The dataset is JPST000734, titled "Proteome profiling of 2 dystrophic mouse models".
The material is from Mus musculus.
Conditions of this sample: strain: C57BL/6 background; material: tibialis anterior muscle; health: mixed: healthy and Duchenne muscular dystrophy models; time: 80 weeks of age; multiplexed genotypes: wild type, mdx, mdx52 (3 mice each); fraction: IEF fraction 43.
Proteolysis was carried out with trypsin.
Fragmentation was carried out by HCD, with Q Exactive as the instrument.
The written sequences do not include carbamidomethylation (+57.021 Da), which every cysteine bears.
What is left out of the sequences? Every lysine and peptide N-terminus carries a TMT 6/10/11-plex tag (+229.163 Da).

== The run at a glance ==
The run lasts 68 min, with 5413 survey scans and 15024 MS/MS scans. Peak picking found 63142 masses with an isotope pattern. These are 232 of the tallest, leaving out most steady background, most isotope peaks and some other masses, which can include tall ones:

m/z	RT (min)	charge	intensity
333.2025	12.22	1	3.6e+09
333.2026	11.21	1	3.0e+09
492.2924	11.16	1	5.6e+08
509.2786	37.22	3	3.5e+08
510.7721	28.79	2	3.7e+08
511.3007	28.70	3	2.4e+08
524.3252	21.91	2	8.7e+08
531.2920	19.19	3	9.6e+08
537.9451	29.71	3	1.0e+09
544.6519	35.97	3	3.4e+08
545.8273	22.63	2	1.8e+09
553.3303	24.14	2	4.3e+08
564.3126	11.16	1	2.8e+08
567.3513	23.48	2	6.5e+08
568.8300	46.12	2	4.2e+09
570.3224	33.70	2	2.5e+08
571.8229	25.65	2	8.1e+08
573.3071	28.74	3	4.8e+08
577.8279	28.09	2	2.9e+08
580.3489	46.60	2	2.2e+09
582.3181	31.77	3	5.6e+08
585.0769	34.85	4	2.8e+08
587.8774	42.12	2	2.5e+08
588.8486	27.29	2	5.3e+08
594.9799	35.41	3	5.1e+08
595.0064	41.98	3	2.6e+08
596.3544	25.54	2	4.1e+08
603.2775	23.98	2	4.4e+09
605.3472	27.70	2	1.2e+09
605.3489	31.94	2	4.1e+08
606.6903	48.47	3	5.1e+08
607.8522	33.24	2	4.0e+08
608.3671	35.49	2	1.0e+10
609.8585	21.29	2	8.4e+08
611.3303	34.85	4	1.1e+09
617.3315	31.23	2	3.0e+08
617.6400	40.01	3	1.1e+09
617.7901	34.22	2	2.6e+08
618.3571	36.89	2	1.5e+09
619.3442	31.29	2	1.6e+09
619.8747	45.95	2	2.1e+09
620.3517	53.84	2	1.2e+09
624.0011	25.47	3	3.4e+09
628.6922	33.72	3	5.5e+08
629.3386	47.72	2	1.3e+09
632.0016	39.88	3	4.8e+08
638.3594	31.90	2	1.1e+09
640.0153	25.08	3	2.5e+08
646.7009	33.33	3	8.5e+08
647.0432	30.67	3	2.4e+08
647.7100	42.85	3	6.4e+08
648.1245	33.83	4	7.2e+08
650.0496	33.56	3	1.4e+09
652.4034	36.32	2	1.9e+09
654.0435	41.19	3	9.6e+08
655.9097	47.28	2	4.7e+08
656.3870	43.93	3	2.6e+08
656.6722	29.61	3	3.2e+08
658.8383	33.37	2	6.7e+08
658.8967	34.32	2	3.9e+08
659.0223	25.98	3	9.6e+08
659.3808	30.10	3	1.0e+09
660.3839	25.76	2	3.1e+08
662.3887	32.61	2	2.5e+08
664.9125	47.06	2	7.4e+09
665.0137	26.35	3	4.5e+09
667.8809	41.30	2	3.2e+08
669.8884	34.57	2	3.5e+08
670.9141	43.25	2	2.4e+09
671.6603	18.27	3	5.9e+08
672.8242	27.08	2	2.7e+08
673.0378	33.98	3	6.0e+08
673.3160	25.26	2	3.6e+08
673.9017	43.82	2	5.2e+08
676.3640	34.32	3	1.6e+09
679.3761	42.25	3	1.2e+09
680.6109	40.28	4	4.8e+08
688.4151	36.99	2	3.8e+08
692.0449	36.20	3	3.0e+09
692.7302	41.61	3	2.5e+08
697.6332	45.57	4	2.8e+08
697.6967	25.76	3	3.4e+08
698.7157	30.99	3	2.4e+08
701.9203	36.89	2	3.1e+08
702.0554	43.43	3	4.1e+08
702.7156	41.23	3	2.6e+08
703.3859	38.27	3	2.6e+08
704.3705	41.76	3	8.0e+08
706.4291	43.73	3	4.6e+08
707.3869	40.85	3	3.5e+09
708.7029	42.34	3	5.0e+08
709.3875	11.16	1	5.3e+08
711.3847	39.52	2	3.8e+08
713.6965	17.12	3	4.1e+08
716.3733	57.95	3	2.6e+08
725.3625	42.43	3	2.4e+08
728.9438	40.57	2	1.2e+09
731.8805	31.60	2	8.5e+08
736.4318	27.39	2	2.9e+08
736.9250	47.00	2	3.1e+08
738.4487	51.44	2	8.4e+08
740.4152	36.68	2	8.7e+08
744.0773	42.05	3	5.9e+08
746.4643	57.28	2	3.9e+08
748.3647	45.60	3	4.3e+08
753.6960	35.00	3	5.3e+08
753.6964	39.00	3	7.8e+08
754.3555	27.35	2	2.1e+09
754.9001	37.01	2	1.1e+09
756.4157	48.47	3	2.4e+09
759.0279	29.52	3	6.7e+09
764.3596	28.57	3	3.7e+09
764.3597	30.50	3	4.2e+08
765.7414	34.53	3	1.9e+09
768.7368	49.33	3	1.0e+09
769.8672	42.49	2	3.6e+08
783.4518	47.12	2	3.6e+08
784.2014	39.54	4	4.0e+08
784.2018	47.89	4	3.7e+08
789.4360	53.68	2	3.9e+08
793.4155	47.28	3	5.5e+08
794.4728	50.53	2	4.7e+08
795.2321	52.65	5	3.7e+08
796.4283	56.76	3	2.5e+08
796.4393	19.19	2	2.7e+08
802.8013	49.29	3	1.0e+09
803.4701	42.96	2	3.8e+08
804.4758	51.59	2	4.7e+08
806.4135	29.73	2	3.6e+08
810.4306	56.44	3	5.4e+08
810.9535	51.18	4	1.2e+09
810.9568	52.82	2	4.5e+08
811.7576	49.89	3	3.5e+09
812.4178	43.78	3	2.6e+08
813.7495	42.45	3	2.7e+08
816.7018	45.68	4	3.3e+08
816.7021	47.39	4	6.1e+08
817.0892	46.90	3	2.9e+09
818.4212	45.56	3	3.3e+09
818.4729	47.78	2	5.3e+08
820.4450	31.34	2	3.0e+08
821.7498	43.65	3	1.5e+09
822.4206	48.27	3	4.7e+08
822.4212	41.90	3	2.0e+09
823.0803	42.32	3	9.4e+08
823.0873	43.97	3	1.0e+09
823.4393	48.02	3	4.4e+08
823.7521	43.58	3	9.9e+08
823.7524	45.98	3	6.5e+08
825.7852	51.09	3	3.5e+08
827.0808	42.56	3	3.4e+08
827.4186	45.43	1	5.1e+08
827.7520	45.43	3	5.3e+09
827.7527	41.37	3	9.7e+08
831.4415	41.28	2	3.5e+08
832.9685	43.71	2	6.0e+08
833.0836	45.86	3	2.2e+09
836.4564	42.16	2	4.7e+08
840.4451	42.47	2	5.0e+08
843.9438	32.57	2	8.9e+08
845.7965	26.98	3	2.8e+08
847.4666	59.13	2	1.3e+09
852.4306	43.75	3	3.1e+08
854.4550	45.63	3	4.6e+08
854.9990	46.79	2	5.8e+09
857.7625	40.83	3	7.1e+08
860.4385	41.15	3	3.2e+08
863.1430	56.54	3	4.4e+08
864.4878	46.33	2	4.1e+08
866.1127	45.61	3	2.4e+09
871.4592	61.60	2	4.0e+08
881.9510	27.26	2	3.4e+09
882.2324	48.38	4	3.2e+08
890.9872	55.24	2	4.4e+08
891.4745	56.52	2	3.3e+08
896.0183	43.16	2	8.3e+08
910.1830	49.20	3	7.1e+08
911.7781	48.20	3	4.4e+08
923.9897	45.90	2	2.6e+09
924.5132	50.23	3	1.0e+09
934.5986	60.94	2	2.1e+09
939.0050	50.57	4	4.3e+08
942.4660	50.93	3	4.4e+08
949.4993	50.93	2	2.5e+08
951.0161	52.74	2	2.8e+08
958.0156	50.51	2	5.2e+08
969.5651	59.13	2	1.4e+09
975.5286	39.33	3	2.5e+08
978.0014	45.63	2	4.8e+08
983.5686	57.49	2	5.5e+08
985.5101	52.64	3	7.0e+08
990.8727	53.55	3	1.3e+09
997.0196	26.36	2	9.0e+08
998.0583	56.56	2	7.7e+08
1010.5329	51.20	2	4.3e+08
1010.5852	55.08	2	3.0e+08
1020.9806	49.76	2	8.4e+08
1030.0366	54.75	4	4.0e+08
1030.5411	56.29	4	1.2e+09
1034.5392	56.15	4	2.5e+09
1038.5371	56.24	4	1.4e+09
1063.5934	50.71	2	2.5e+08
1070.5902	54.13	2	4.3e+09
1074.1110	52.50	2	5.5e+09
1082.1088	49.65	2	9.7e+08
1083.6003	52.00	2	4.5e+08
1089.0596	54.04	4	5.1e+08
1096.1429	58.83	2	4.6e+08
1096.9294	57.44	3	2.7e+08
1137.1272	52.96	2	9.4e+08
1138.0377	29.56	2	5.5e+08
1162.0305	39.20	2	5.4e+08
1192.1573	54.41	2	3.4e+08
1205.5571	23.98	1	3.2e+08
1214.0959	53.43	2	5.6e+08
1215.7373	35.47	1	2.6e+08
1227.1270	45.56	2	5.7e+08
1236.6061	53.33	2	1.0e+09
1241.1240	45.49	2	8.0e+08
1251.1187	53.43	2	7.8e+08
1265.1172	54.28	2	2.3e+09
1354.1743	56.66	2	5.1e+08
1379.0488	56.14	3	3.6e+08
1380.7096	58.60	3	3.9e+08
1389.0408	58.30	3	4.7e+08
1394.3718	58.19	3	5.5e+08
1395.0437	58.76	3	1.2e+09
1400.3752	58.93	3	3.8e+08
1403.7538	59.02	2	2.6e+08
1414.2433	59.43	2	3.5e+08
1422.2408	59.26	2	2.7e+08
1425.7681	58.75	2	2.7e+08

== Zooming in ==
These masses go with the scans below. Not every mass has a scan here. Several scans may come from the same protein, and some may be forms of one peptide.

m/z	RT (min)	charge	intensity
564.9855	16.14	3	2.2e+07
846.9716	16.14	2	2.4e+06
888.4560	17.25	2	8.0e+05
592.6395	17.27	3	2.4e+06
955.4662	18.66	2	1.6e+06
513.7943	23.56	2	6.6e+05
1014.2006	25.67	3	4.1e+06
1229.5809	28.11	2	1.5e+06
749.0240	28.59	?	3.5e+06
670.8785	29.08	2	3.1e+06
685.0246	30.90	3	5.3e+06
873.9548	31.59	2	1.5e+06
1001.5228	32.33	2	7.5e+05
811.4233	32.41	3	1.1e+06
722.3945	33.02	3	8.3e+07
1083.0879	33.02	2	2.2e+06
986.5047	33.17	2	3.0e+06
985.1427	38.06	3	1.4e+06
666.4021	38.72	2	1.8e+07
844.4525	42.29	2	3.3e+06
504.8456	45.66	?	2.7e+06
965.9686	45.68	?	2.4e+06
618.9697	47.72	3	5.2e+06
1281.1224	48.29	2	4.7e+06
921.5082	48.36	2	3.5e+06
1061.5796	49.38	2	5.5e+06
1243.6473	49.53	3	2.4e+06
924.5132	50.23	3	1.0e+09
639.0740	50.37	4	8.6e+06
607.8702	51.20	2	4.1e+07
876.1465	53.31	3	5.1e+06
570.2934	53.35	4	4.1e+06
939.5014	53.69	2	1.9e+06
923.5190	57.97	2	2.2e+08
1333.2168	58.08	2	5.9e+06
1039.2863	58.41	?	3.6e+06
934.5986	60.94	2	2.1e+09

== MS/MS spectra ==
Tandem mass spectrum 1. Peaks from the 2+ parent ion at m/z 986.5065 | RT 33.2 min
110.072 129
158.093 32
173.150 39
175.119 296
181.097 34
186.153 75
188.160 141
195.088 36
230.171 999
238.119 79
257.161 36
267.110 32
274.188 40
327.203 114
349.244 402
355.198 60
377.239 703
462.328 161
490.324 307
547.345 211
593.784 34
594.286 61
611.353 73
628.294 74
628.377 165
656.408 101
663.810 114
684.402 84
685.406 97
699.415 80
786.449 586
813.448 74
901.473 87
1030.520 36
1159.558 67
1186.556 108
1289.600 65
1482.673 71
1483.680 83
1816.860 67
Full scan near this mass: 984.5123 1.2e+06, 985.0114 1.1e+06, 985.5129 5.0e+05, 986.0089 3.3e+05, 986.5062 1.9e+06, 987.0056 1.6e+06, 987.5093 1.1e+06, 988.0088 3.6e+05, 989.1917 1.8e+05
Assigned peaks: {"110.072": "Imm-H", "158.093": "y1-NH3", "175.119": "y1", "195.088": "int(GH)", "230.171": "cleaved tag", "257.161": "y2-NH3", "267.110": "int(HE)", "274.188": "y2", "349.244": "a1", "355.198": "int(PTGV)", "377.239": "b1", "462.328": "a2", "490.324": "b2", "547.345": "b3", "593.784": "b8²⁺", "611.353": "y6-NH3", "628.294": "b9-H2O²⁺", "628.377": "y6", "656.408": "a4", "663.810": "b10-H2O²⁺", "684.402": "b4", "699.415": "y7", "786.449": "y8", "813.448": "b5", "901.473": "y9", "1030.520": "y10", "1159.558": "y11", "1186.556": "b8", "1482.673": "y14", "1483.680": "y14 13C"}
Ranking:
* FIGHEEEDSAPTGVVR (confidence 99%)
From: Immunity-related GTPase family M protein 3 (Igtp, Q9DCE9)

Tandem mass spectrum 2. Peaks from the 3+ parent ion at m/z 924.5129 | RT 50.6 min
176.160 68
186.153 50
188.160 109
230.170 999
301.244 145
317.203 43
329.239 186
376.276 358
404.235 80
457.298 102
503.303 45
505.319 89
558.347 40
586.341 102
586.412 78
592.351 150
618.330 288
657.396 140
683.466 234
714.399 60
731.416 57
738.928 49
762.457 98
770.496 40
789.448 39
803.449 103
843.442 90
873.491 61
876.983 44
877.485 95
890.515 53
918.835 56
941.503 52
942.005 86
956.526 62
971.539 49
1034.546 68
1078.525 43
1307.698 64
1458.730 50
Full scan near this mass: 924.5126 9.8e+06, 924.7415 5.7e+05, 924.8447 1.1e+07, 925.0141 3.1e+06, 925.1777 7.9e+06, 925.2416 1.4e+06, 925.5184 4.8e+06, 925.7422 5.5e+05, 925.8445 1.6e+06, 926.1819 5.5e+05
Assigned peaks: {"230.170": "cleaved tag", "301.244": "a1", "329.239": "b1", "376.276": "y1", "457.298": "b2", "505.319": "y2", "558.347": "a3", "586.341": "b3", "592.351": "y3", "657.396": "b7²⁺", "714.399": "b4", "738.928": "b8²⁺", "762.457": "y5", "803.449": "b9²⁺", "843.442": "b5", "873.491": "y6-NH3", "876.983": "b10²⁺", "890.515": "y6", "918.835": "p-NH3³⁺", "941.503": "b11²⁺", "942.005": "b11²⁺ 13C", "956.526": "b6", "1458.730": "y10"}
Ranking:
* VQEQELKYEFEQGLSEK (confidence 99%)
From: MICOS complex subunit Mic60 (Immt, Q8CAQ8)

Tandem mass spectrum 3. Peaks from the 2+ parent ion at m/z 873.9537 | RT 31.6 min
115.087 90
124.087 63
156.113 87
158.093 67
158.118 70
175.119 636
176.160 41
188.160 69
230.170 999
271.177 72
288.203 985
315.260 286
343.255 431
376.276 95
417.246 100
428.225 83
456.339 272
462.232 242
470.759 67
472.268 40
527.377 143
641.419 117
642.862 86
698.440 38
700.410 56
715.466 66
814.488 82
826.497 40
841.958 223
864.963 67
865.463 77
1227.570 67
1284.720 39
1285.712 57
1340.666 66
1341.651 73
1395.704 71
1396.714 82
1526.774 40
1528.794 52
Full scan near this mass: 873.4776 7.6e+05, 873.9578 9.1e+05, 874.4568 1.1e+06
Assigned peaks: {"158.093": "y1-NH3", "175.119": "y1", "230.170": "cleaved tag", "271.177": "y2-NH3", "288.203": "y2", "315.260": "a1", "343.255": "b1", "456.339": "b2", "527.377": "b3", "641.419": "b4", "698.440": "b5", "826.497": "b6", "841.958": "p-CH4SO²⁺", "1227.570": "y11-CH4SO", "1395.704": "b11-CH4SO", "1396.714": "b11-CH4SO 13C"}
Ranking:
* ILANGQM[+15.9949]NEQDIR (confidence 99%)
From: Dual specificity mitogen-activated protein kinase kinase 5 (Map2k5, Q9WVS7)

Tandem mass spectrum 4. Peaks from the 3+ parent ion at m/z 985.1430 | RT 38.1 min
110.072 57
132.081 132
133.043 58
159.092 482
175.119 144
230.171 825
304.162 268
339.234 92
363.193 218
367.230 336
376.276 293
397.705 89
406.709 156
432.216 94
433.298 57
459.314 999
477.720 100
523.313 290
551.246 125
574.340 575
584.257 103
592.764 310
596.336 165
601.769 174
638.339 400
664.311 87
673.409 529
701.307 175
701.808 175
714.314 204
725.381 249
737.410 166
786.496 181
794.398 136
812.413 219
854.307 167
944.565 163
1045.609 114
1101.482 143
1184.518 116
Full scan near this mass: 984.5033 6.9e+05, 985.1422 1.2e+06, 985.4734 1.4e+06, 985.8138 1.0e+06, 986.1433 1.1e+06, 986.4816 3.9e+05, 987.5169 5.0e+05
Assigned peaks: {"110.072": "Imm-H", "133.043": "Imm-C(cam)", "159.092": "Imm-W", "230.171": "cleaved tag", "339.234": "a1", "363.193": "b4²⁺", "367.230": "b1", "376.276": "y1", "397.705": "b5-H2O²⁺", "406.709": "b5²⁺", "459.314": "y2-CH4SO", "477.720": "b6-H2O²⁺", "523.313": "y2", "551.246": "b7²⁺", "574.340": "y3-CH4SO", "592.764": "b8-H2O²⁺", "596.336": "b3", "601.769": "b8²⁺", "638.339": "y3", "673.409": "y4-CH4SO", "714.314": "b10-H2O²⁺", "725.381": "b4", "737.410": "y4", "786.496": "y5-CH4SO", "794.398": "b5-H2O", "812.413": "b5", "944.565": "y7-CH4SO", "1045.609": "y8-CH4SO", "1101.482": "b7", "1184.518": "b8-H2O"}
Ranking:
* HTQESCETWGVNGETGTLVDM[+15.9949]K (confidence 90%)
From: T-complex protein 1 subunit gamma (Cct3, P80318)

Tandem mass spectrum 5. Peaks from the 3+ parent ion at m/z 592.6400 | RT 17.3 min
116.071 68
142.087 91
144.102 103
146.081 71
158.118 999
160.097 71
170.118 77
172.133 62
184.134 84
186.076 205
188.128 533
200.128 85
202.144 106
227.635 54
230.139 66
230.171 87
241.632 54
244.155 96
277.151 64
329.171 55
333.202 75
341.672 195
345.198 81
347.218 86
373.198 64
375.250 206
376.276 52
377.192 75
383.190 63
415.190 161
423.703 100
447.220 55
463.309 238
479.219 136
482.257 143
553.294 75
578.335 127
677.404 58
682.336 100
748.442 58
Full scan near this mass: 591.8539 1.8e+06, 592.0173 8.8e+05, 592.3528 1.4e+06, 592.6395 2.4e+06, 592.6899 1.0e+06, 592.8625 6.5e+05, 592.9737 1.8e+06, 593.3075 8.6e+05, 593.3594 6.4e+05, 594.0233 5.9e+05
Assigned peaks: {"230.171": "cleaved tag", "241.632": "b2²⁺", "277.151": "b3²⁺", "341.672": "b4²⁺", "345.198": "b1", "376.276": "y1", "415.190": "b5²⁺", "463.309": "y2", "479.219": "b6²⁺", "482.257": "b2", "553.294": "b3", "578.335": "y3", "677.404": "y4", "682.336": "b4", "748.442": "y5"}
Ranking:
* DHAEM[+15.9949]QAAVDSK (confidence 99%)
From: Disabled homolog 2-interacting protein (Dab2ip, Q3UHC7)

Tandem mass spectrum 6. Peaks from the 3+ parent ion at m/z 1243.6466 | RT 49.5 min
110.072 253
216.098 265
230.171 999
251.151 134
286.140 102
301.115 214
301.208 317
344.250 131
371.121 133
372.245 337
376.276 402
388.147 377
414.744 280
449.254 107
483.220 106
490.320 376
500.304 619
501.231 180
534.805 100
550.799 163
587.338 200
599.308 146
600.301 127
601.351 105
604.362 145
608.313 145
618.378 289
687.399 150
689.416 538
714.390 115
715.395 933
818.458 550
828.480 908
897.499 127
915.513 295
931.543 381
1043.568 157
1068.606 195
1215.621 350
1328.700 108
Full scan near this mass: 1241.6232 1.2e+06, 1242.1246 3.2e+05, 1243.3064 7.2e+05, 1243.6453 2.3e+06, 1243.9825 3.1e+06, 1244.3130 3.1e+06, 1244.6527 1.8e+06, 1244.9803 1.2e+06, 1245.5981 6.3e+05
Assigned peaks: {"110.072": "Imm-H", "216.098": "int(QS)", "230.171": "cleaved tag", "251.151": "int(HL)", "286.140": "int(GDL)", "301.115": "int(QGD)", "301.208": "b1", "344.250": "a2", "372.245": "b2", "376.276": "y1", "388.147": "int(SQGD)", "490.320": "y2", "500.304": "b3", "534.805": "y7²⁺", "587.338": "b4", "601.351": "y3-NH3", "618.378": "y3", "687.399": "a5", "689.416": "y4", "715.395": "b5", "818.458": "y5", "828.480": "b6", "897.499": "b7-H2O", "915.513": "b7", "931.543": "y6", "1043.568": "b8", "1068.606": "y7", "1215.621": "b10", "1328.700": "b11"}
Ranking:
* AAQSQLSQGDLVVAIDGVNTDTM[+15.9949]THLEAQNK (confidence 99%)
From: LIM domain-binding protein 3 (Ldb3, Q9JKS4)

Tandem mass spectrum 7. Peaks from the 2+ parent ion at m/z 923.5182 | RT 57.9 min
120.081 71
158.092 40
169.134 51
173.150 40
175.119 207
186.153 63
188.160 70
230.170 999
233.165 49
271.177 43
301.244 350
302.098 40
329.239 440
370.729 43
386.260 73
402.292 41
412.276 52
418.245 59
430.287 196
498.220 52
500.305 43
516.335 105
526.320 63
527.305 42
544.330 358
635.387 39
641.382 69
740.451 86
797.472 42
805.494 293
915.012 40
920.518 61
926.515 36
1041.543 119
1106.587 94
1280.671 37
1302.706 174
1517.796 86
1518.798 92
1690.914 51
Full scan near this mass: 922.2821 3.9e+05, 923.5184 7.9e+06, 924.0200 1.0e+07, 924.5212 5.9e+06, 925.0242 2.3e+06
Assigned peaks: {"120.081": "Imm-F", "158.092": "y1-NH3", "175.119": "y1", "230.170": "cleaved tag", "271.177": "y2-NH3", "301.244": "a1", "302.098": "int(GED)", "329.239": "b1", "402.292": "a2", "412.276": "b2-H2O", "418.245": "y3-NH3", "430.287": "b2", "498.220": "int(PVGED)", "516.335": "a3", "526.320": "b3-H2O", "527.305": "b3-NH3", "544.330": "b3", "635.387": "y5", "641.382": "b4", "740.451": "b5", "797.472": "b6", "805.494": "y7", "915.012": "p-NH3²⁺", "920.518": "y8", "926.515": "b7", "1041.543": "b8", "1106.587": "y10", "1280.671": "b11-H2O", "1302.706": "y12", "1517.796": "y14", "1518.798": "y14 13C"}
Ranking:
* VTNPVGEDVASIFLR (confidence 99%)
From: Myosin-binding protein C, fast-type (Mybpc2, Q5XKE0)

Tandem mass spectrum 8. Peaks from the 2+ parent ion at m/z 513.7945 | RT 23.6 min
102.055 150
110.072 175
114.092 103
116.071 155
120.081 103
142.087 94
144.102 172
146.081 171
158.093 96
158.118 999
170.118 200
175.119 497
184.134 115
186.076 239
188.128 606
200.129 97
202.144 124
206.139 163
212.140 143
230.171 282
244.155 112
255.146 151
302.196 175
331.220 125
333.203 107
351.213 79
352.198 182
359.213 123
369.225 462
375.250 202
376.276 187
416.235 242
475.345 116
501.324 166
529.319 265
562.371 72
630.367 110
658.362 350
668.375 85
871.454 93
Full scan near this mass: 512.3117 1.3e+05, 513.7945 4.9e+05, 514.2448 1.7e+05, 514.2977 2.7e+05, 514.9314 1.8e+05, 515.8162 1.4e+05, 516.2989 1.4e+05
Assigned peaks: {"102.055": "Imm-E", "158.093": "y1-NH3", "175.119": "y1", "230.171": "cleaved tag", "255.146": "y2-NH3", "331.220": "a1", "351.213": "y3-H2O", "352.198": "y3-NH3", "359.213": "b1", "369.225": "y3", "416.235": "b2", "501.324": "a3", "529.319": "b3", "630.367": "a4", "658.362": "b4", "668.375": "y6"}
Ranking:
* EGIEPPR (confidence 95%)
From: mRNA (2'-O-methyladenosine-N(6)-)-methyltransferase (Pcif1, P59114)

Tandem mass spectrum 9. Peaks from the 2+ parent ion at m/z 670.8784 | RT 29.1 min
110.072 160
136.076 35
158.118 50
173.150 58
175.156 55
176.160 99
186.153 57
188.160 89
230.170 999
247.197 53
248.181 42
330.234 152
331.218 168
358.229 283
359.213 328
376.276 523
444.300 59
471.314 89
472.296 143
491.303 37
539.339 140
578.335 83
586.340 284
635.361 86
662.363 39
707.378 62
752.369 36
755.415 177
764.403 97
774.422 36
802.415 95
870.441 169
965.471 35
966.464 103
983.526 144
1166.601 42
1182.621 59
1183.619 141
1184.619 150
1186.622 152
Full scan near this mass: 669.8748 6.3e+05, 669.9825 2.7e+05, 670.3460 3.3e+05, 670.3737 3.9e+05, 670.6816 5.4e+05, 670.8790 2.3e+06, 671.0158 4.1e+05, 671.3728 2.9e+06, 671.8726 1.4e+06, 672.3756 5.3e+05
Assigned peaks: {"136.076": "Imm-Y", "230.170": "cleaved tag", "330.234": "a1", "358.229": "b1", "376.276": "y1", "471.314": "b2", "539.339": "y2", "586.340": "b3", "662.363": "p-NH3²⁺", "755.415": "y4", "774.422": "a5", "802.415": "b5", "870.441": "y5", "965.471": "b6", "983.526": "y6"}
Ranking:
* QLDSEYK (confidence 98%)
From: Transmembrane protein 19 (Tmem19, Q91W52)

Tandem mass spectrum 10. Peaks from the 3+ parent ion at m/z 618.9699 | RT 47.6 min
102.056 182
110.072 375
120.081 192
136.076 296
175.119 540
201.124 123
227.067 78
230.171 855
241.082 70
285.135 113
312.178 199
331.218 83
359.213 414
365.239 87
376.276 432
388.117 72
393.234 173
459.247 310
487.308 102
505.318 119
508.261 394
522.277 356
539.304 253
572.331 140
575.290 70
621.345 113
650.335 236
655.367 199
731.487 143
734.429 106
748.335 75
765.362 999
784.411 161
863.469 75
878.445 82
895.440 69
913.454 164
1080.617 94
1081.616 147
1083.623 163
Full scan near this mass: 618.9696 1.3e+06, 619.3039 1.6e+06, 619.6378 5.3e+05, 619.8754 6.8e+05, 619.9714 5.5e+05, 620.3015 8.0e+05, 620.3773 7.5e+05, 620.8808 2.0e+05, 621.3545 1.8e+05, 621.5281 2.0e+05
Assigned peaks: {"102.056": "Imm-E", "110.072": "Imm-H", "120.081": "Imm-F", "136.076": "Imm-Y", "175.119": "y1", "230.171": "cleaved tag", "285.135": "int(FH)", "312.178": "y2", "331.218": "a1", "359.213": "b1", "459.247": "y3", "522.277": "b2", "572.331": "y4", "650.335": "b3", "655.367": "y5-CH4SO", "748.335": "b4-NH3", "765.362": "b4", "784.411": "y6-CH4SO", "878.445": "b5", "913.454": "y7-CH4SO"}
Ranking:
* EYQDIEEM[+15.9949]IFHR (confidence 99%)
From: Amine oxidase [copper-containing] 3 (Aoc3, O70423)

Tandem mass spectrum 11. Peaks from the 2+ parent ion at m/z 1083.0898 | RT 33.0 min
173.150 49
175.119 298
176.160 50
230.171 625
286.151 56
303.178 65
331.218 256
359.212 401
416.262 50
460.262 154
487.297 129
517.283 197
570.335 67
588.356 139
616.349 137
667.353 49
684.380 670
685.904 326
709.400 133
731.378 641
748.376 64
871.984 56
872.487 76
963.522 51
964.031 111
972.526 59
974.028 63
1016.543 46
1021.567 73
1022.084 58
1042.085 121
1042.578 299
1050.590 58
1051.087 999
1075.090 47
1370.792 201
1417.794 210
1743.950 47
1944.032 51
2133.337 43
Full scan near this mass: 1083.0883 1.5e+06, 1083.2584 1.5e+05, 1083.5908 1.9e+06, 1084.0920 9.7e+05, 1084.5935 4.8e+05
Assigned peaks: {"175.119": "y1", "230.171": "cleaved tag", "286.151": "y2-NH3", "303.178": "y2", "331.218": "a1", "359.212": "b1", "416.262": "y3", "460.262": "b2", "487.297": "y4", "517.283": "b3", "570.335": "y5-CH4SO", "588.356": "a4", "616.349": "b4", "684.380": "y6-CH4SO", "709.400": "b9²⁺", "731.378": "b5", "748.376": "y6", "1051.087": "p-CH4SO²⁺", "1370.792": "y10-CH4SO", "1417.794": "b9"}
Ranking:
* ETGVDLTKDNM[+15.9949]ALQR (confidence 99%)
From: Stress-70 protein, mitochondrial (Hspa9, P38647)

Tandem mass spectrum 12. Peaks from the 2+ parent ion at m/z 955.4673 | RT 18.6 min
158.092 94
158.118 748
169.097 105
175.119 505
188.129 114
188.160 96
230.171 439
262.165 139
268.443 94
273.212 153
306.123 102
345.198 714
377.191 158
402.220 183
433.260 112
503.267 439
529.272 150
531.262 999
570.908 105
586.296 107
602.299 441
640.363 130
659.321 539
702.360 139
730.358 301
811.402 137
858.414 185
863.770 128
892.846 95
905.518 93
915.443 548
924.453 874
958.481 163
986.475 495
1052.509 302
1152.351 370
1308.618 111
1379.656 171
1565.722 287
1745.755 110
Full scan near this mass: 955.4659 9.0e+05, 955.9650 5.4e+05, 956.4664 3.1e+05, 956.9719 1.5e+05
Assigned peaks: {"158.092": "y1-NH3", "169.097": "int(PA)", "175.119": "y1", "230.171": "cleaved tag", "345.198": "b1", "402.220": "b2", "503.267": "a3", "529.272": "y5", "531.262": "b3", "586.296": "y6", "602.299": "b4", "659.321": "b5", "702.360": "a6", "730.358": "b6", "811.402": "y9", "858.414": "b7", "915.443": "b8", "924.453": "y10", "958.481": "a9", "986.475": "b9", "1052.509": "y12", "1308.618": "y15", "1379.656": "y16", "1565.722": "y18"}
Ranking:
* DGEAGAQGAP[+15.9949]GPAGPAGER (confidence 75%)
* something unlisted (confidence 25%)
From: Collagen alpha-1(I) chain (Col1a1, P11087), if the peptide is right

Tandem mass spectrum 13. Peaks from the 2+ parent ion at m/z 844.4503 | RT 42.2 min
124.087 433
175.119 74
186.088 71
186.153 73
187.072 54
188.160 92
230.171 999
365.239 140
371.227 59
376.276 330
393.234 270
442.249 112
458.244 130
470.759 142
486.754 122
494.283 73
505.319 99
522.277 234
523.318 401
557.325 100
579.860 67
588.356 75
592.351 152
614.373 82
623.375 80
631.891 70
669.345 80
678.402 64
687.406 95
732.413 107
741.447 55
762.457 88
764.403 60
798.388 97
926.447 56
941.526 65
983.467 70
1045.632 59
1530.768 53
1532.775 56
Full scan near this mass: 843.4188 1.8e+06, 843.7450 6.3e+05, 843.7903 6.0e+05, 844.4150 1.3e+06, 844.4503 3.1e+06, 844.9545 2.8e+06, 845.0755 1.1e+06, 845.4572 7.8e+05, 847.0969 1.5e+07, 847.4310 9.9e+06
Relative to scan 2, the neutral mass is about 1083.63 Da lighter. Recurring here: that scan's y1, y2, y3 and y5.
Assigned peaks: {"230.171": "cleaved tag", "365.239": "a1", "376.276": "y1", "393.234": "b1", "494.283": "a2", "505.319": "y2", "522.277": "b2", "592.351": "y3", "669.345": "b3", "762.457": "y5", "798.388": "b4", "926.447": "b5", "983.467": "b6"}
Ranking:
* YEFEQGLSEK (confidence 99%)
From: MICOS complex subunit Mic60 (Immt, Q8CAQ8)

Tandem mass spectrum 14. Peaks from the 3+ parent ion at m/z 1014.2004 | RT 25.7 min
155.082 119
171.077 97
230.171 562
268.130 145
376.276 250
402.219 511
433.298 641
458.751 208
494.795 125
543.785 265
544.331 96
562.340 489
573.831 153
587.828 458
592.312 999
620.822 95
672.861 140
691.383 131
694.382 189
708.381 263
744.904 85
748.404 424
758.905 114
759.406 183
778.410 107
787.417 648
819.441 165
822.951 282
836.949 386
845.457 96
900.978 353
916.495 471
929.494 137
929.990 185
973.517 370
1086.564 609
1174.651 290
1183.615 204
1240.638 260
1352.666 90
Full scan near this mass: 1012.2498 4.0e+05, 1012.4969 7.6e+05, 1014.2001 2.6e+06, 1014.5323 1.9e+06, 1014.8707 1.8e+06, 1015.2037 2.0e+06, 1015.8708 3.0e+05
Assigned peaks: {"155.082": "int(GP)", "171.077": "int(P[+15.9949]G)", "230.171": "cleaved tag", "268.130": "int(GPP[+15.9949])", "376.276": "y1", "402.219": "b2", "433.298": "y2", "458.751": "y7²⁺", "494.795": "b6²⁺", "543.785": "y9²⁺", "544.331": "y3-H2O", "562.340": "y3", "587.828": "b8²⁺", "592.312": "y10²⁺", "620.822": "y11²⁺", "672.861": "b10²⁺", "691.383": "y4", "708.381": "b11²⁺", "748.404": "y5", "758.905": "b12²⁺", "759.406": "b12²⁺ 13C", "778.410": "b13-H2O²⁺", "787.417": "b13²⁺", "819.441": "y6", "836.949": "b14²⁺", "900.978": "b15²⁺", "916.495": "y7", "929.494": "b16²⁺", "929.990": "b16²⁺ 13C", "973.517": "y8", "1086.564": "y9", "1174.651": "b8", "1183.615": "y10", "1240.638": "y11"}
Ranking:
* GDTGAKGEP[+15.9949]GATGVQGPP[+15.9949]GPAGEEGK (confidence 75%)
* something unlisted (confidence 25%)
From: Collagen alpha-1(I) chain (Col1a1, P11087), if the peptide is right

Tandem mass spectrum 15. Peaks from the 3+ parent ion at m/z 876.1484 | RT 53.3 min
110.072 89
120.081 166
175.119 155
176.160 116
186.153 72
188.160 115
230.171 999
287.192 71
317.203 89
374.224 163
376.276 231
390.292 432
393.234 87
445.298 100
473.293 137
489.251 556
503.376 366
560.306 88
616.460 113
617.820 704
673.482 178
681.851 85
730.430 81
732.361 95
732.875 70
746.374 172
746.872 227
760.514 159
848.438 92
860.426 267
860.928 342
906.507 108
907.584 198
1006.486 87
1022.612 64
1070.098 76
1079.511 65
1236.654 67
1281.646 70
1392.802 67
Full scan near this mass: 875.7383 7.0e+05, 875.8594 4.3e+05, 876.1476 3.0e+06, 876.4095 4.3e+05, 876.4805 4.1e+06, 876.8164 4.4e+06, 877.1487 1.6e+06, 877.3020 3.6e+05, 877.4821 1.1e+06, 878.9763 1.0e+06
Assigned peaks: none
Ranking: unknown

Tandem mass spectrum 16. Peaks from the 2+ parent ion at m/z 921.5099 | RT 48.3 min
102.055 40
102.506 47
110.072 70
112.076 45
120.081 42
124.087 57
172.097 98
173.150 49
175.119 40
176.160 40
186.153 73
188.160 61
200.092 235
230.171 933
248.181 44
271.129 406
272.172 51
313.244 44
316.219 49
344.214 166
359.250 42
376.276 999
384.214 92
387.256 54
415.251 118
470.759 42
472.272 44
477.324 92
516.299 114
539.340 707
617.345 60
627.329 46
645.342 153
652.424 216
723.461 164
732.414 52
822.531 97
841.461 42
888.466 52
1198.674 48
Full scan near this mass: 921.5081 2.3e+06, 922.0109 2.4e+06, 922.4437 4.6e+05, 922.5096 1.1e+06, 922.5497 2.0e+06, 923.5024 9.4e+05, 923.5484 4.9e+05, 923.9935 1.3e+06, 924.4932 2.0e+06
Assigned peaks: {"102.055": "Imm-E", "120.081": "Imm-F", "230.171": "cleaved tag", "316.219": "a1", "344.214": "b1", "359.250": "y1-NH3", "376.276": "y1", "387.256": "a2", "415.251": "b2", "516.299": "b3", "617.345": "a4", "627.329": "b4-H2O", "645.342": "b4", "841.461": "b6", "888.466": "y5"}
Ranking:
* NATEPVISFYDK (confidence 95%)
From: Adenylate kinase isoenzyme 1 (Ak1, Q9R0Y5)

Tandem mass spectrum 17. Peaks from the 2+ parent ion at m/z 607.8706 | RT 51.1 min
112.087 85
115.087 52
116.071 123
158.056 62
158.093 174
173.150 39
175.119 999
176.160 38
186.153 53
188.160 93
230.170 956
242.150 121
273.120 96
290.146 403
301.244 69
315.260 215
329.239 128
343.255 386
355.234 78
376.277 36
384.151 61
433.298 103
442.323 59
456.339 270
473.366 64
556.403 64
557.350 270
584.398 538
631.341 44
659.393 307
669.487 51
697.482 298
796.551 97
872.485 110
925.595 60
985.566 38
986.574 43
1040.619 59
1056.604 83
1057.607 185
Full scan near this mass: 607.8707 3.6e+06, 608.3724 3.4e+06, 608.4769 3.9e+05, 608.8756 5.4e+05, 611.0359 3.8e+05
Assigned peaks: {"112.087": "Imm-R-NH3", "158.093": "y1-NH3", "175.119": "y1", "230.170": "cleaved tag", "242.150": "int(LQ)", "273.120": "y2-NH3", "290.146": "y2", "315.260": "a1", "343.255": "b1", "355.234": "int(LQL)", "456.339": "b2", "556.403": "a3", "584.398": "b3", "631.341": "y5", "669.487": "a4", "697.482": "b4", "796.551": "b5", "872.485": "y7", "925.595": "b6", "1040.619": "b7"}
Ranking:
* LLQLVEDR (confidence 99%)
From: Probable ATP-dependent RNA helicase DDX5 (Ddx5, Q61656)

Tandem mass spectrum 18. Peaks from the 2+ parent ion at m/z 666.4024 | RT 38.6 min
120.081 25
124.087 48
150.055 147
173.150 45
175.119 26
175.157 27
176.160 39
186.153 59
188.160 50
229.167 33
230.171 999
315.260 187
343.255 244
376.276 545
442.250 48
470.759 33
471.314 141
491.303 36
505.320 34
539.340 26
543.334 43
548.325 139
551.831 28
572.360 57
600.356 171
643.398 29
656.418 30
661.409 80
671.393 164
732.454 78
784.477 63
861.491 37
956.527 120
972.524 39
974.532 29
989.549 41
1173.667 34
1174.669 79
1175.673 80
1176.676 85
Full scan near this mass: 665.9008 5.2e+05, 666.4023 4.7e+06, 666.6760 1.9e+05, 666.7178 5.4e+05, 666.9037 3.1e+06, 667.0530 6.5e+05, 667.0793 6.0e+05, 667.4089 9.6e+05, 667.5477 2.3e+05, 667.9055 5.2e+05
Assigned peaks: {"230.171": "cleaved tag", "315.260": "a1", "343.255": "b1", "376.276": "y1", "471.314": "b2", "491.303": "y2", "572.360": "y3-H2O", "643.398": "y4-H2O", "661.409": "y4", "671.393": "b4", "861.491": "y6", "956.527": "b7", "972.524": "y7-NH3", "989.549": "y7"}
Ranking:
* IQAEAVDK (confidence 65%)
* IQEAAVDK (confidence 5%)
* something unlisted (confidence 30%)
The order of two neighbouring residues is in doubt.
From: Protocadherin alpha-10 (Pcdha10, Q91Y20), if the peptide is right

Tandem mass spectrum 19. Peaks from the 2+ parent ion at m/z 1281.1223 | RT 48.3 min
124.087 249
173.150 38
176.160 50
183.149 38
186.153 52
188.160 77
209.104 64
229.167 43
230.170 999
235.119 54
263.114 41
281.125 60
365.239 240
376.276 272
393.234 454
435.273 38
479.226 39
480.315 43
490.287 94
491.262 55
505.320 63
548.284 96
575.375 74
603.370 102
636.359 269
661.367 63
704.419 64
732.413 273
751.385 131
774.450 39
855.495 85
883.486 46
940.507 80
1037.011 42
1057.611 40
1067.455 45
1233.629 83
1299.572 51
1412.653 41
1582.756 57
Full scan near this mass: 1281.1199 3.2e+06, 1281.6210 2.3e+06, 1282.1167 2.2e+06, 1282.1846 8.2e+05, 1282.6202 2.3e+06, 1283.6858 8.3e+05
Assigned peaks: none
Ranking: unassigned

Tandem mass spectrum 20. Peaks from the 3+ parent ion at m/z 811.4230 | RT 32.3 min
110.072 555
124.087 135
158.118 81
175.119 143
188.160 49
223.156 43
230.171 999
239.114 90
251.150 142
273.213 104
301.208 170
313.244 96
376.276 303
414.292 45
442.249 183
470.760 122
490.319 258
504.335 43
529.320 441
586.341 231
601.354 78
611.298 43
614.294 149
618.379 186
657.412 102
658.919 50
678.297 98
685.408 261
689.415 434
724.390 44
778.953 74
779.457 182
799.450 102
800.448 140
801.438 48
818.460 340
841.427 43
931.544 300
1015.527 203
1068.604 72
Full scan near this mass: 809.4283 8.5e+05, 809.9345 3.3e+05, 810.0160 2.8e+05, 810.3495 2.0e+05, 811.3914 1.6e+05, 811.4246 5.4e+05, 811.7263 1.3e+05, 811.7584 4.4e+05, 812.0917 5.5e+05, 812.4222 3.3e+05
Compared with scan 6, this peptide measures about 1296.67 Da lighter. Recurring here: that scan's b1, y1, y2, y3, y4, y5, y6 and y7.
Assigned peaks: {"110.072": "Imm-H", "223.156": "int(HL-CO)", "230.171": "cleaved tag", "239.114": "int(TH)", "251.150": "int(HL)", "273.213": "a1", "301.208": "b1", "376.276": "y1", "414.292": "b2", "490.319": "y2", "529.320": "b3", "586.341": "b4", "601.354": "y3-NH3", "618.379": "y3", "657.412": "a5", "685.408": "b5", "689.415": "y4", "799.450": "b6", "800.448": "y5-H2O", "801.438": "y5-NH3", "818.460": "y5", "931.544": "y6", "1015.527": "b8", "1068.604": "y7"}
Ranking:
* AIDGVNTDTM[+15.9949]THLEAQNK (confidence 99%)
From: LIM domain-binding protein 3 (Ldb3, Q9JKS4)

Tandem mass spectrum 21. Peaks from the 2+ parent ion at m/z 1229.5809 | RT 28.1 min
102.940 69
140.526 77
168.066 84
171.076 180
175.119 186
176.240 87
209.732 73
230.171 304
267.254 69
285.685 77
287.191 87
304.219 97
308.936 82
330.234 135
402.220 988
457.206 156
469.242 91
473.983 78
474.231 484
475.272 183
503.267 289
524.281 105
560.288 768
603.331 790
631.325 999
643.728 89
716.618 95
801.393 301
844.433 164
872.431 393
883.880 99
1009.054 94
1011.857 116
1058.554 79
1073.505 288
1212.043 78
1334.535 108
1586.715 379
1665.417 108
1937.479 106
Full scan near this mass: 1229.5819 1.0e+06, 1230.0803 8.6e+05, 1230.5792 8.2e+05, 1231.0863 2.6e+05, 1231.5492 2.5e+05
Assigned peaks: {"171.076": "int(P[+15.9949]G)", "175.119": "y1", "230.171": "cleaved tag", "287.191": "b1", "402.220": "b2", "457.206": "y4-NH3", "469.242": "int(P[+15.9949]GLQG)", "474.231": "y4", "475.272": "a3", "503.267": "b3", "560.288": "b4", "603.331": "a5", "631.325": "b5", "801.393": "b7", "844.433": "a8", "872.431": "b8", "1073.505": "y10", "1586.715": "y16"}
Ranking:
* GDTGAP[+15.9949]GAP[+15.9949]GSQGAP[+15.9949]GLQGMP[+15.9949]GER (confidence 30%)
* GDTGAP[+15.9949]GAP[+15.9949]GSQGAPGLQGM[+15.9949]P[+15.9949]GER (confidence 10%)
* something unlisted (confidence 60%)
Positional isomers that this scan does not fully resolve.
From: Collagen alpha-1(I) chain (Col1a1, P11087), if the peptide is right

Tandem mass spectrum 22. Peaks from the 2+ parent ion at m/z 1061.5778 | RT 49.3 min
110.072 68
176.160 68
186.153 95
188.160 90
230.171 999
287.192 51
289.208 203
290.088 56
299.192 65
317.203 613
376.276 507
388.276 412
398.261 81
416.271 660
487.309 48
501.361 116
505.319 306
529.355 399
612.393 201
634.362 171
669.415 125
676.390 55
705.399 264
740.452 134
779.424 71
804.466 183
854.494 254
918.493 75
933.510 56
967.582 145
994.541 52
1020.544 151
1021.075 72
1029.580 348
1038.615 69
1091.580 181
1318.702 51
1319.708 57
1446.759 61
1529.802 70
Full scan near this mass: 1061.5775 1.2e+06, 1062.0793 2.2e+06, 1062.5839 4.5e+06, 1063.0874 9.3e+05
Assigned peaks: {"230.171": "cleaved tag", "289.208": "a1", "317.203": "b1", "376.276": "y1", "388.276": "a2", "398.261": "b2-H2O", "416.271": "b2", "487.309": "y2-H2O", "501.361": "a3", "505.319": "y2", "529.355": "b3", "612.393": "b4-CH4SO", "634.362": "y3", "669.415": "b5-CH4SO", "676.390": "b4", "705.399": "y4", "740.452": "b6-CH4SO", "804.466": "y5", "854.494": "b7-CH4SO", "918.493": "b7", "933.510": "y6", "967.582": "b8-CH4SO", "1020.544": "y7", "1029.580": "p-CH4SO²⁺", "1038.615": "b9-CH4SO", "1091.580": "y8", "1446.759": "y12", "1529.802": "y13-CH4SO"}
Ranking:
* SVLM[+15.9949]GANIASEVAEEK (confidence 99%)
From: Glycerol-3-phosphate dehydrogenase [NAD(+)], cytoplasmic (Gpd1, P13707)

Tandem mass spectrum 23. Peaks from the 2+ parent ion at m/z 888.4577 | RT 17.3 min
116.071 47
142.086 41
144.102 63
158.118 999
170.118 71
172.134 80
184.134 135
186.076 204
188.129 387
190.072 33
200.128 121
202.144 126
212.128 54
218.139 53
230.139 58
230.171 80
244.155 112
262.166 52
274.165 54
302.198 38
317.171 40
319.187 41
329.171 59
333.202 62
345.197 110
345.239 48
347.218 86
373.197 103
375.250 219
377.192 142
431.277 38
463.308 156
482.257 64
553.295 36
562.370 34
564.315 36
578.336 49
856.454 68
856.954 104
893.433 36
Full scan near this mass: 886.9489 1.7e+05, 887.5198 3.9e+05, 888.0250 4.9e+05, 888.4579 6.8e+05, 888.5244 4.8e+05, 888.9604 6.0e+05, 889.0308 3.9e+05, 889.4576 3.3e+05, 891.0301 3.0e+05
Same neutral mass as scan 5, in a different charge state and at about the same time. The peaks in common include that scan's b1, b2, b3, y2 and y3.
Assigned peaks: {"230.171": "cleaved tag", "345.197": "b1", "463.308": "y2", "482.257": "b2", "553.295": "b3", "578.336": "y3", "856.454": "p-CH4SO²⁺", "856.954": "p-CH4SO²⁺ 13C", "893.433": "b6-CH4SO"}
Ranking:
* DHAEM[+15.9949]QAAVDSK (confidence 90%)
From: Disabled homolog 2-interacting protein (Dab2ip, Q3UHC7)

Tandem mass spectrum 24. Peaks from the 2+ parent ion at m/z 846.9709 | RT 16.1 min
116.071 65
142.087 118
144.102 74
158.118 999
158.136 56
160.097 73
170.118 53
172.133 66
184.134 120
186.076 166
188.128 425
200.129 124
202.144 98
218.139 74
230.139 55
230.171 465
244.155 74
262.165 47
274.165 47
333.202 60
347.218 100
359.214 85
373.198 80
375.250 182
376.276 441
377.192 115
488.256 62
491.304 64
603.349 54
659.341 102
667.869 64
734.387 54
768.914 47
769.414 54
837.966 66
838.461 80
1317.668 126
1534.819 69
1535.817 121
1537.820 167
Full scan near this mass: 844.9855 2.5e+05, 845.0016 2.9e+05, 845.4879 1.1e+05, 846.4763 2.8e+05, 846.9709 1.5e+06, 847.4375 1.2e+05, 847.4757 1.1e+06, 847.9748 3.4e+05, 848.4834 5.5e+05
Assigned peaks: {"230.171": "cleaved tag", "359.214": "b1", "376.276": "y1", "488.256": "b2", "491.304": "y2", "603.349": "y7²⁺", "659.341": "b8²⁺", "667.869": "y8²⁺", "734.387": "y5", "837.966": "p-H2O²⁺", "838.461": "p-NH3²⁺", "1317.668": "b8"}
Ranking:
* EENKGGEDK (confidence 98%)
From: 14-3-3 protein epsilon (Ywhae, P62259)

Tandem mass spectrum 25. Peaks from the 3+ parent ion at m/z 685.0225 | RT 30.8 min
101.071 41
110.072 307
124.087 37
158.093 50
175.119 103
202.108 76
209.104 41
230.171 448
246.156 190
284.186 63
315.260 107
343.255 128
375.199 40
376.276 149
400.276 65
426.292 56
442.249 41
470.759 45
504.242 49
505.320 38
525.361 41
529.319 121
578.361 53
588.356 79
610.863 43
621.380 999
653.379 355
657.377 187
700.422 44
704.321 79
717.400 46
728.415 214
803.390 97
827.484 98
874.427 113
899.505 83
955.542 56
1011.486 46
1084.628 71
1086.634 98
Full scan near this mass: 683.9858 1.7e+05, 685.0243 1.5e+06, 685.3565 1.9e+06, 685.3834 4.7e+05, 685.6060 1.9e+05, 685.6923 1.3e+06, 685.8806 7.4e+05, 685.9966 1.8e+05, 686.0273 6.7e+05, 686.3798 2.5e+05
Assigned peaks: {"101.071": "Imm-Q", "110.072": "Imm-H", "158.093": "y1-NH3", "175.119": "y1", "230.171": "cleaved tag", "246.156": "y2", "375.199": "y3", "400.276": "b2", "504.242": "y4", "529.319": "b3", "657.377": "b4", "700.422": "a5", "704.321": "y6", "728.415": "b5", "803.390": "y7", "827.484": "b6", "874.427": "y8", "955.542": "b7", "1011.486": "y9"}
Ranking:
* GIEQAVQSHAVAEEEAR (confidence 98%)
From: MICOS complex subunit Mic60 (Immt, Q8CAQ8)

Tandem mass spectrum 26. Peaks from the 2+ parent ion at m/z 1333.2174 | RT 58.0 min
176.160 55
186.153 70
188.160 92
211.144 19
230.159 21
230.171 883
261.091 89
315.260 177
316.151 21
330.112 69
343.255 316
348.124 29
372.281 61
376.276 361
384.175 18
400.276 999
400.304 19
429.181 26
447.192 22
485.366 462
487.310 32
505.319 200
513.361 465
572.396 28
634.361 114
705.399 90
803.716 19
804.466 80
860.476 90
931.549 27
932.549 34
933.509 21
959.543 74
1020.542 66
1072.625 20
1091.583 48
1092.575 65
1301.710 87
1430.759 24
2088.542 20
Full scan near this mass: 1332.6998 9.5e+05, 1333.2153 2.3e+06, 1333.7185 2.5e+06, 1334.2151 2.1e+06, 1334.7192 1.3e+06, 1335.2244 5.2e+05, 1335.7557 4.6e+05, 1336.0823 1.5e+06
Relative to scan 22, the neutral mass is about 543.28 Da heavier. Shared peaks include that scan's y1, y2, y3, y4, y5, y6, y7 and y8. Moved by the same mass: that scan's b1 to 860.476 (b6 here), b2 to 959.543 (b7 here), b3 to 1072.625 (b8 here).
Assigned peaks: {"211.144": "int(IP)", "230.171": "cleaved tag", "261.091": "int(PM[+31.9898])", "315.260": "a1", "316.151": "int(SEV)", "330.112": "int(PM[+31.9898]S-H2O)", "343.255": "b1", "348.124": "int(PM[+31.9898]S)", "372.281": "a2", "376.276": "y1", "400.276": "b2", "447.192": "int(PM[+31.9898]SV)", "485.366": "a3", "487.310": "y2-H2O", "505.319": "y2", "513.361": "b3", "634.361": "y3", "705.399": "y4", "804.466": "y5", "860.476": "b6", "931.549": "a7", "933.509": "y6", "959.543": "b7", "1020.542": "y7", "1072.625": "b8", "1091.583": "y8"}
Ranking:
* LGIPM[+31.9898]SVLM[+15.9949]GANIASEVAEEK (confidence 85%)
* something unlisted (confidence 15%)
From: Glycerol-3-phosphate dehydrogenase [NAD(+)], cytoplasmic (Gpd1, P13707)

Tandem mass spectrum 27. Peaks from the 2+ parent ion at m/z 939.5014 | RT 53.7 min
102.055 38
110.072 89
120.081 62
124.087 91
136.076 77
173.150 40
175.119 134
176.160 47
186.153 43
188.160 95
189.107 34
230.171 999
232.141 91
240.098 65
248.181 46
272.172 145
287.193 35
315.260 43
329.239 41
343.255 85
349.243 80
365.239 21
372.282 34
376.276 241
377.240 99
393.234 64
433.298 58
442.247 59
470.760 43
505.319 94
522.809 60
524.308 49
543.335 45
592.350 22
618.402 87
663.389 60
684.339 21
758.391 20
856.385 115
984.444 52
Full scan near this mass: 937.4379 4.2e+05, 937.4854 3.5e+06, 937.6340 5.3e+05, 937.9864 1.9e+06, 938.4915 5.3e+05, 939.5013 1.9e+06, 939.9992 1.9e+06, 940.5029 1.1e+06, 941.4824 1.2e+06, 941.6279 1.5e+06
Assigned peaks: {"102.055": "Imm-E", "120.081": "Imm-F", "136.076": "Imm-Y", "230.171": "cleaved tag", "349.243": "a1", "376.276": "y1", "377.240": "b1", "505.319": "y2", "524.308": "b2", "618.402": "y3", "684.339": "b3", "856.385": "b5", "984.444": "b6"}
Ranking:
* FFCGDQYILEK (confidence 99%)
From: Beta/gamma crystallin domain-containing protein 3 (Crybg3, Q80W49)

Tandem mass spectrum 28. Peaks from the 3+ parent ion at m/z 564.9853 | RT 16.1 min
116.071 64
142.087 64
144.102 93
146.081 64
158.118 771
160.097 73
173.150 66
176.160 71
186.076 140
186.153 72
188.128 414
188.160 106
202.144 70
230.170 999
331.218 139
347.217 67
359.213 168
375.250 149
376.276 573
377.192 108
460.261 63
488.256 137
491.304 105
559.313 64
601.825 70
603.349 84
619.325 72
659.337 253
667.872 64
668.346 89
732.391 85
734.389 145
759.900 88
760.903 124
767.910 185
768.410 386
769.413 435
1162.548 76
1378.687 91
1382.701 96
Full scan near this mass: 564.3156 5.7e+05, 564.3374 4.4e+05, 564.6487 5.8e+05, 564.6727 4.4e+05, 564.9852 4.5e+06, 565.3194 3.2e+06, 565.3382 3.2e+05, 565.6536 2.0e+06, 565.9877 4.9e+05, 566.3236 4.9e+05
Same neutral mass as scan 24, in a different charge state and at about the same time. Shared peaks include scan 24's b1, b2, b8²⁺, y1, y2, y5, y7²⁺ and y8²⁺.
Assigned peaks: {"230.170": "cleaved tag", "331.218": "a1", "359.213": "b1", "376.276": "y1", "460.261": "a2", "488.256": "b2", "491.304": "y2", "559.313": "p-NH3³⁺", "601.825": "b7²⁺", "603.349": "y7²⁺", "659.337": "b8²⁺", "667.872": "y8²⁺", "734.389": "y5"}
Ranking:
* EENKGGEDK (confidence 99%)
From: 14-3-3 protein epsilon (Ywhae, P62259)

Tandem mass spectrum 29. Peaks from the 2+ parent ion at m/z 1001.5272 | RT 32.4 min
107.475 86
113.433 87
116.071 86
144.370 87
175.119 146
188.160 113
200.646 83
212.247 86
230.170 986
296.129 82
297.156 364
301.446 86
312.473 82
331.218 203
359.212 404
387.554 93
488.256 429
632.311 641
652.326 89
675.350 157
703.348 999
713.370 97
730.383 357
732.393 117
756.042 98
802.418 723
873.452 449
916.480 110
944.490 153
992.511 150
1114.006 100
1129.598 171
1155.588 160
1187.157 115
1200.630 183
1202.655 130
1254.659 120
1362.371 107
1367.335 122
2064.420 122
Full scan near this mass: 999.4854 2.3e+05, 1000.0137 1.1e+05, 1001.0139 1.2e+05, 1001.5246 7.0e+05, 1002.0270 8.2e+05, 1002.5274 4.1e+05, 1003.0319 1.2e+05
Assigned peaks: {"175.119": "y1", "230.170": "cleaved tag", "297.156": "int(PAQ)", "331.218": "a1", "359.212": "b1", "488.256": "b2", "632.311": "b4", "675.350": "a5", "703.348": "b5", "730.383": "y7", "802.418": "b6", "873.452": "b7", "916.480": "y9", "944.490": "b8", "992.511": "p-H2O²⁺", "1129.598": "y12", "1155.588": "b11-H2O", "1200.630": "y13", "1254.659": "b12-H2O"}
Ranking:
* EESGAVAAAASVPAQSTAR (confidence 99%)
From: Apoptosis-associated speck-like protein containing a CARD (Pycard, Q9EPB4)

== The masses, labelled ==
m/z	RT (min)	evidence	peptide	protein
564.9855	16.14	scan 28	EENKGGEDK	Ywhae
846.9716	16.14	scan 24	EENKGGEDK	Ywhae
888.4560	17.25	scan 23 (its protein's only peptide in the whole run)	DHAEM[+15.9949]QAAVDSK	Dab2ip (rests on one peptide)
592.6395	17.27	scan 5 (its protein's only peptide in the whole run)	DHAEM[+15.9949]QAAVDSK	Dab2ip (rests on one peptide)
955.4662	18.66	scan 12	DGEAGAQGAP[+15.9949]GPAGPAGER (uncertain)	Col1a1, if the peptide is right
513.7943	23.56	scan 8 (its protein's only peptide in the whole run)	EGIEPPR	Pcif1 (rests on one peptide)
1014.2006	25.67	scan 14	GDTGAKGEP[+15.9949]GATGVQGPP[+15.9949]GPAGEEGK (uncertain)	Col1a1, if the peptide is right
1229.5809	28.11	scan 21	GDTGAP[+15.9949]GAP[+15.9949]GSQGAP[+15.9949]GLQGMP[+15.9949]GER (only a guess)	Col1a1, if the peptide is right
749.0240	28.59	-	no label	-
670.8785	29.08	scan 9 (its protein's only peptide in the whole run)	QLDSEYK	Tmem19 (rests on one peptide)
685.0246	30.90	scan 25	GIEQAVQSHAVAEEEAR	Immt
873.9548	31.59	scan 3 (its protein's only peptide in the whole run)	ILANGQM[+15.9949]NEQDIR	Map2k5 (rests on one peptide)
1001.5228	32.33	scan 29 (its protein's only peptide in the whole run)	EESGAVAAAASVPAQSTAR	Pycard (rests on one peptide)
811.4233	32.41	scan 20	AIDGVNTDTM[+15.9949]THLEAQNK	Ldb3
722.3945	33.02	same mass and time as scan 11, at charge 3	ETGVDLTKDNM[+15.9949]ALQR	Hspa9
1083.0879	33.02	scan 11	ETGVDLTKDNM[+15.9949]ALQR	Hspa9
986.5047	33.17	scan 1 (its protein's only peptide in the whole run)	FIGHEEEDSAPTGVVR	Igtp (rests on one peptide)
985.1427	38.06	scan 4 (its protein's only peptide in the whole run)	HTQESCETWGVNGETGTLVDM[+15.9949]K	Cct3 (rests on one peptide)
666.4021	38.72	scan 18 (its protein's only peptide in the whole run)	IQAEAVDK (uncertain)	Pcdha10, if the peptide is right (rests on one peptide)
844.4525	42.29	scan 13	YEFEQGLSEK	Immt
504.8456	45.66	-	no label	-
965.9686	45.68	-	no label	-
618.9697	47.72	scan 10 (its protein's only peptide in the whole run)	EYQDIEEM[+15.9949]IFHR	Aoc3 (rests on one peptide)
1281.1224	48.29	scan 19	no label	-
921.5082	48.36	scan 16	NATEPVISFYDK	Ak1
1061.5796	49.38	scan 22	SVLM[+15.9949]GANIASEVAEEK	Gpd1
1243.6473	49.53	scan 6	AAQSQLSQGDLVVAIDGVNTDTM[+15.9949]THLEAQNK	Ldb3
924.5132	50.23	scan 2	VQEQELKYEFEQGLSEK	Immt
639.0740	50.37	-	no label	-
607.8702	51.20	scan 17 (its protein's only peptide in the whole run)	LLQLVEDR	Ddx5 (rests on one peptide)
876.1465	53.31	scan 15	no label	-
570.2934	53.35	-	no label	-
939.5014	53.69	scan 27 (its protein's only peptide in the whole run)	FFCGDQYILEK	Crybg3 (rests on one peptide)
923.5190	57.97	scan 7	VTNPVGEDVASIFLR	Mybpc2
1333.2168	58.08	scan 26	LGIPM[+31.9898]SVLM[+15.9949]GANIASEVAEEK	Gpd1
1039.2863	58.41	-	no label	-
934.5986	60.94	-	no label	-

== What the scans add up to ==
- Scans 2, 13 and 25: 3 peptides of MICOS complex subunit Mic60 (Immt, Q8CAQ8). These scans cover residues 499-515 and 547-563 of its 757 residues.
- Scans 6 and 20: 2 peptides of LIM domain-binding protein 3 (Ldb3, Q9JKS4). These scans cover residues 38-68 of its 723 residues.
- Scans 22 and 26: 2 peptides of Glycerol-3-phosphate dehydrogenase [NAD(+)], cytoplasmic (Gpd1, P13707). These scans cover residues 140-160 of its 349 residues.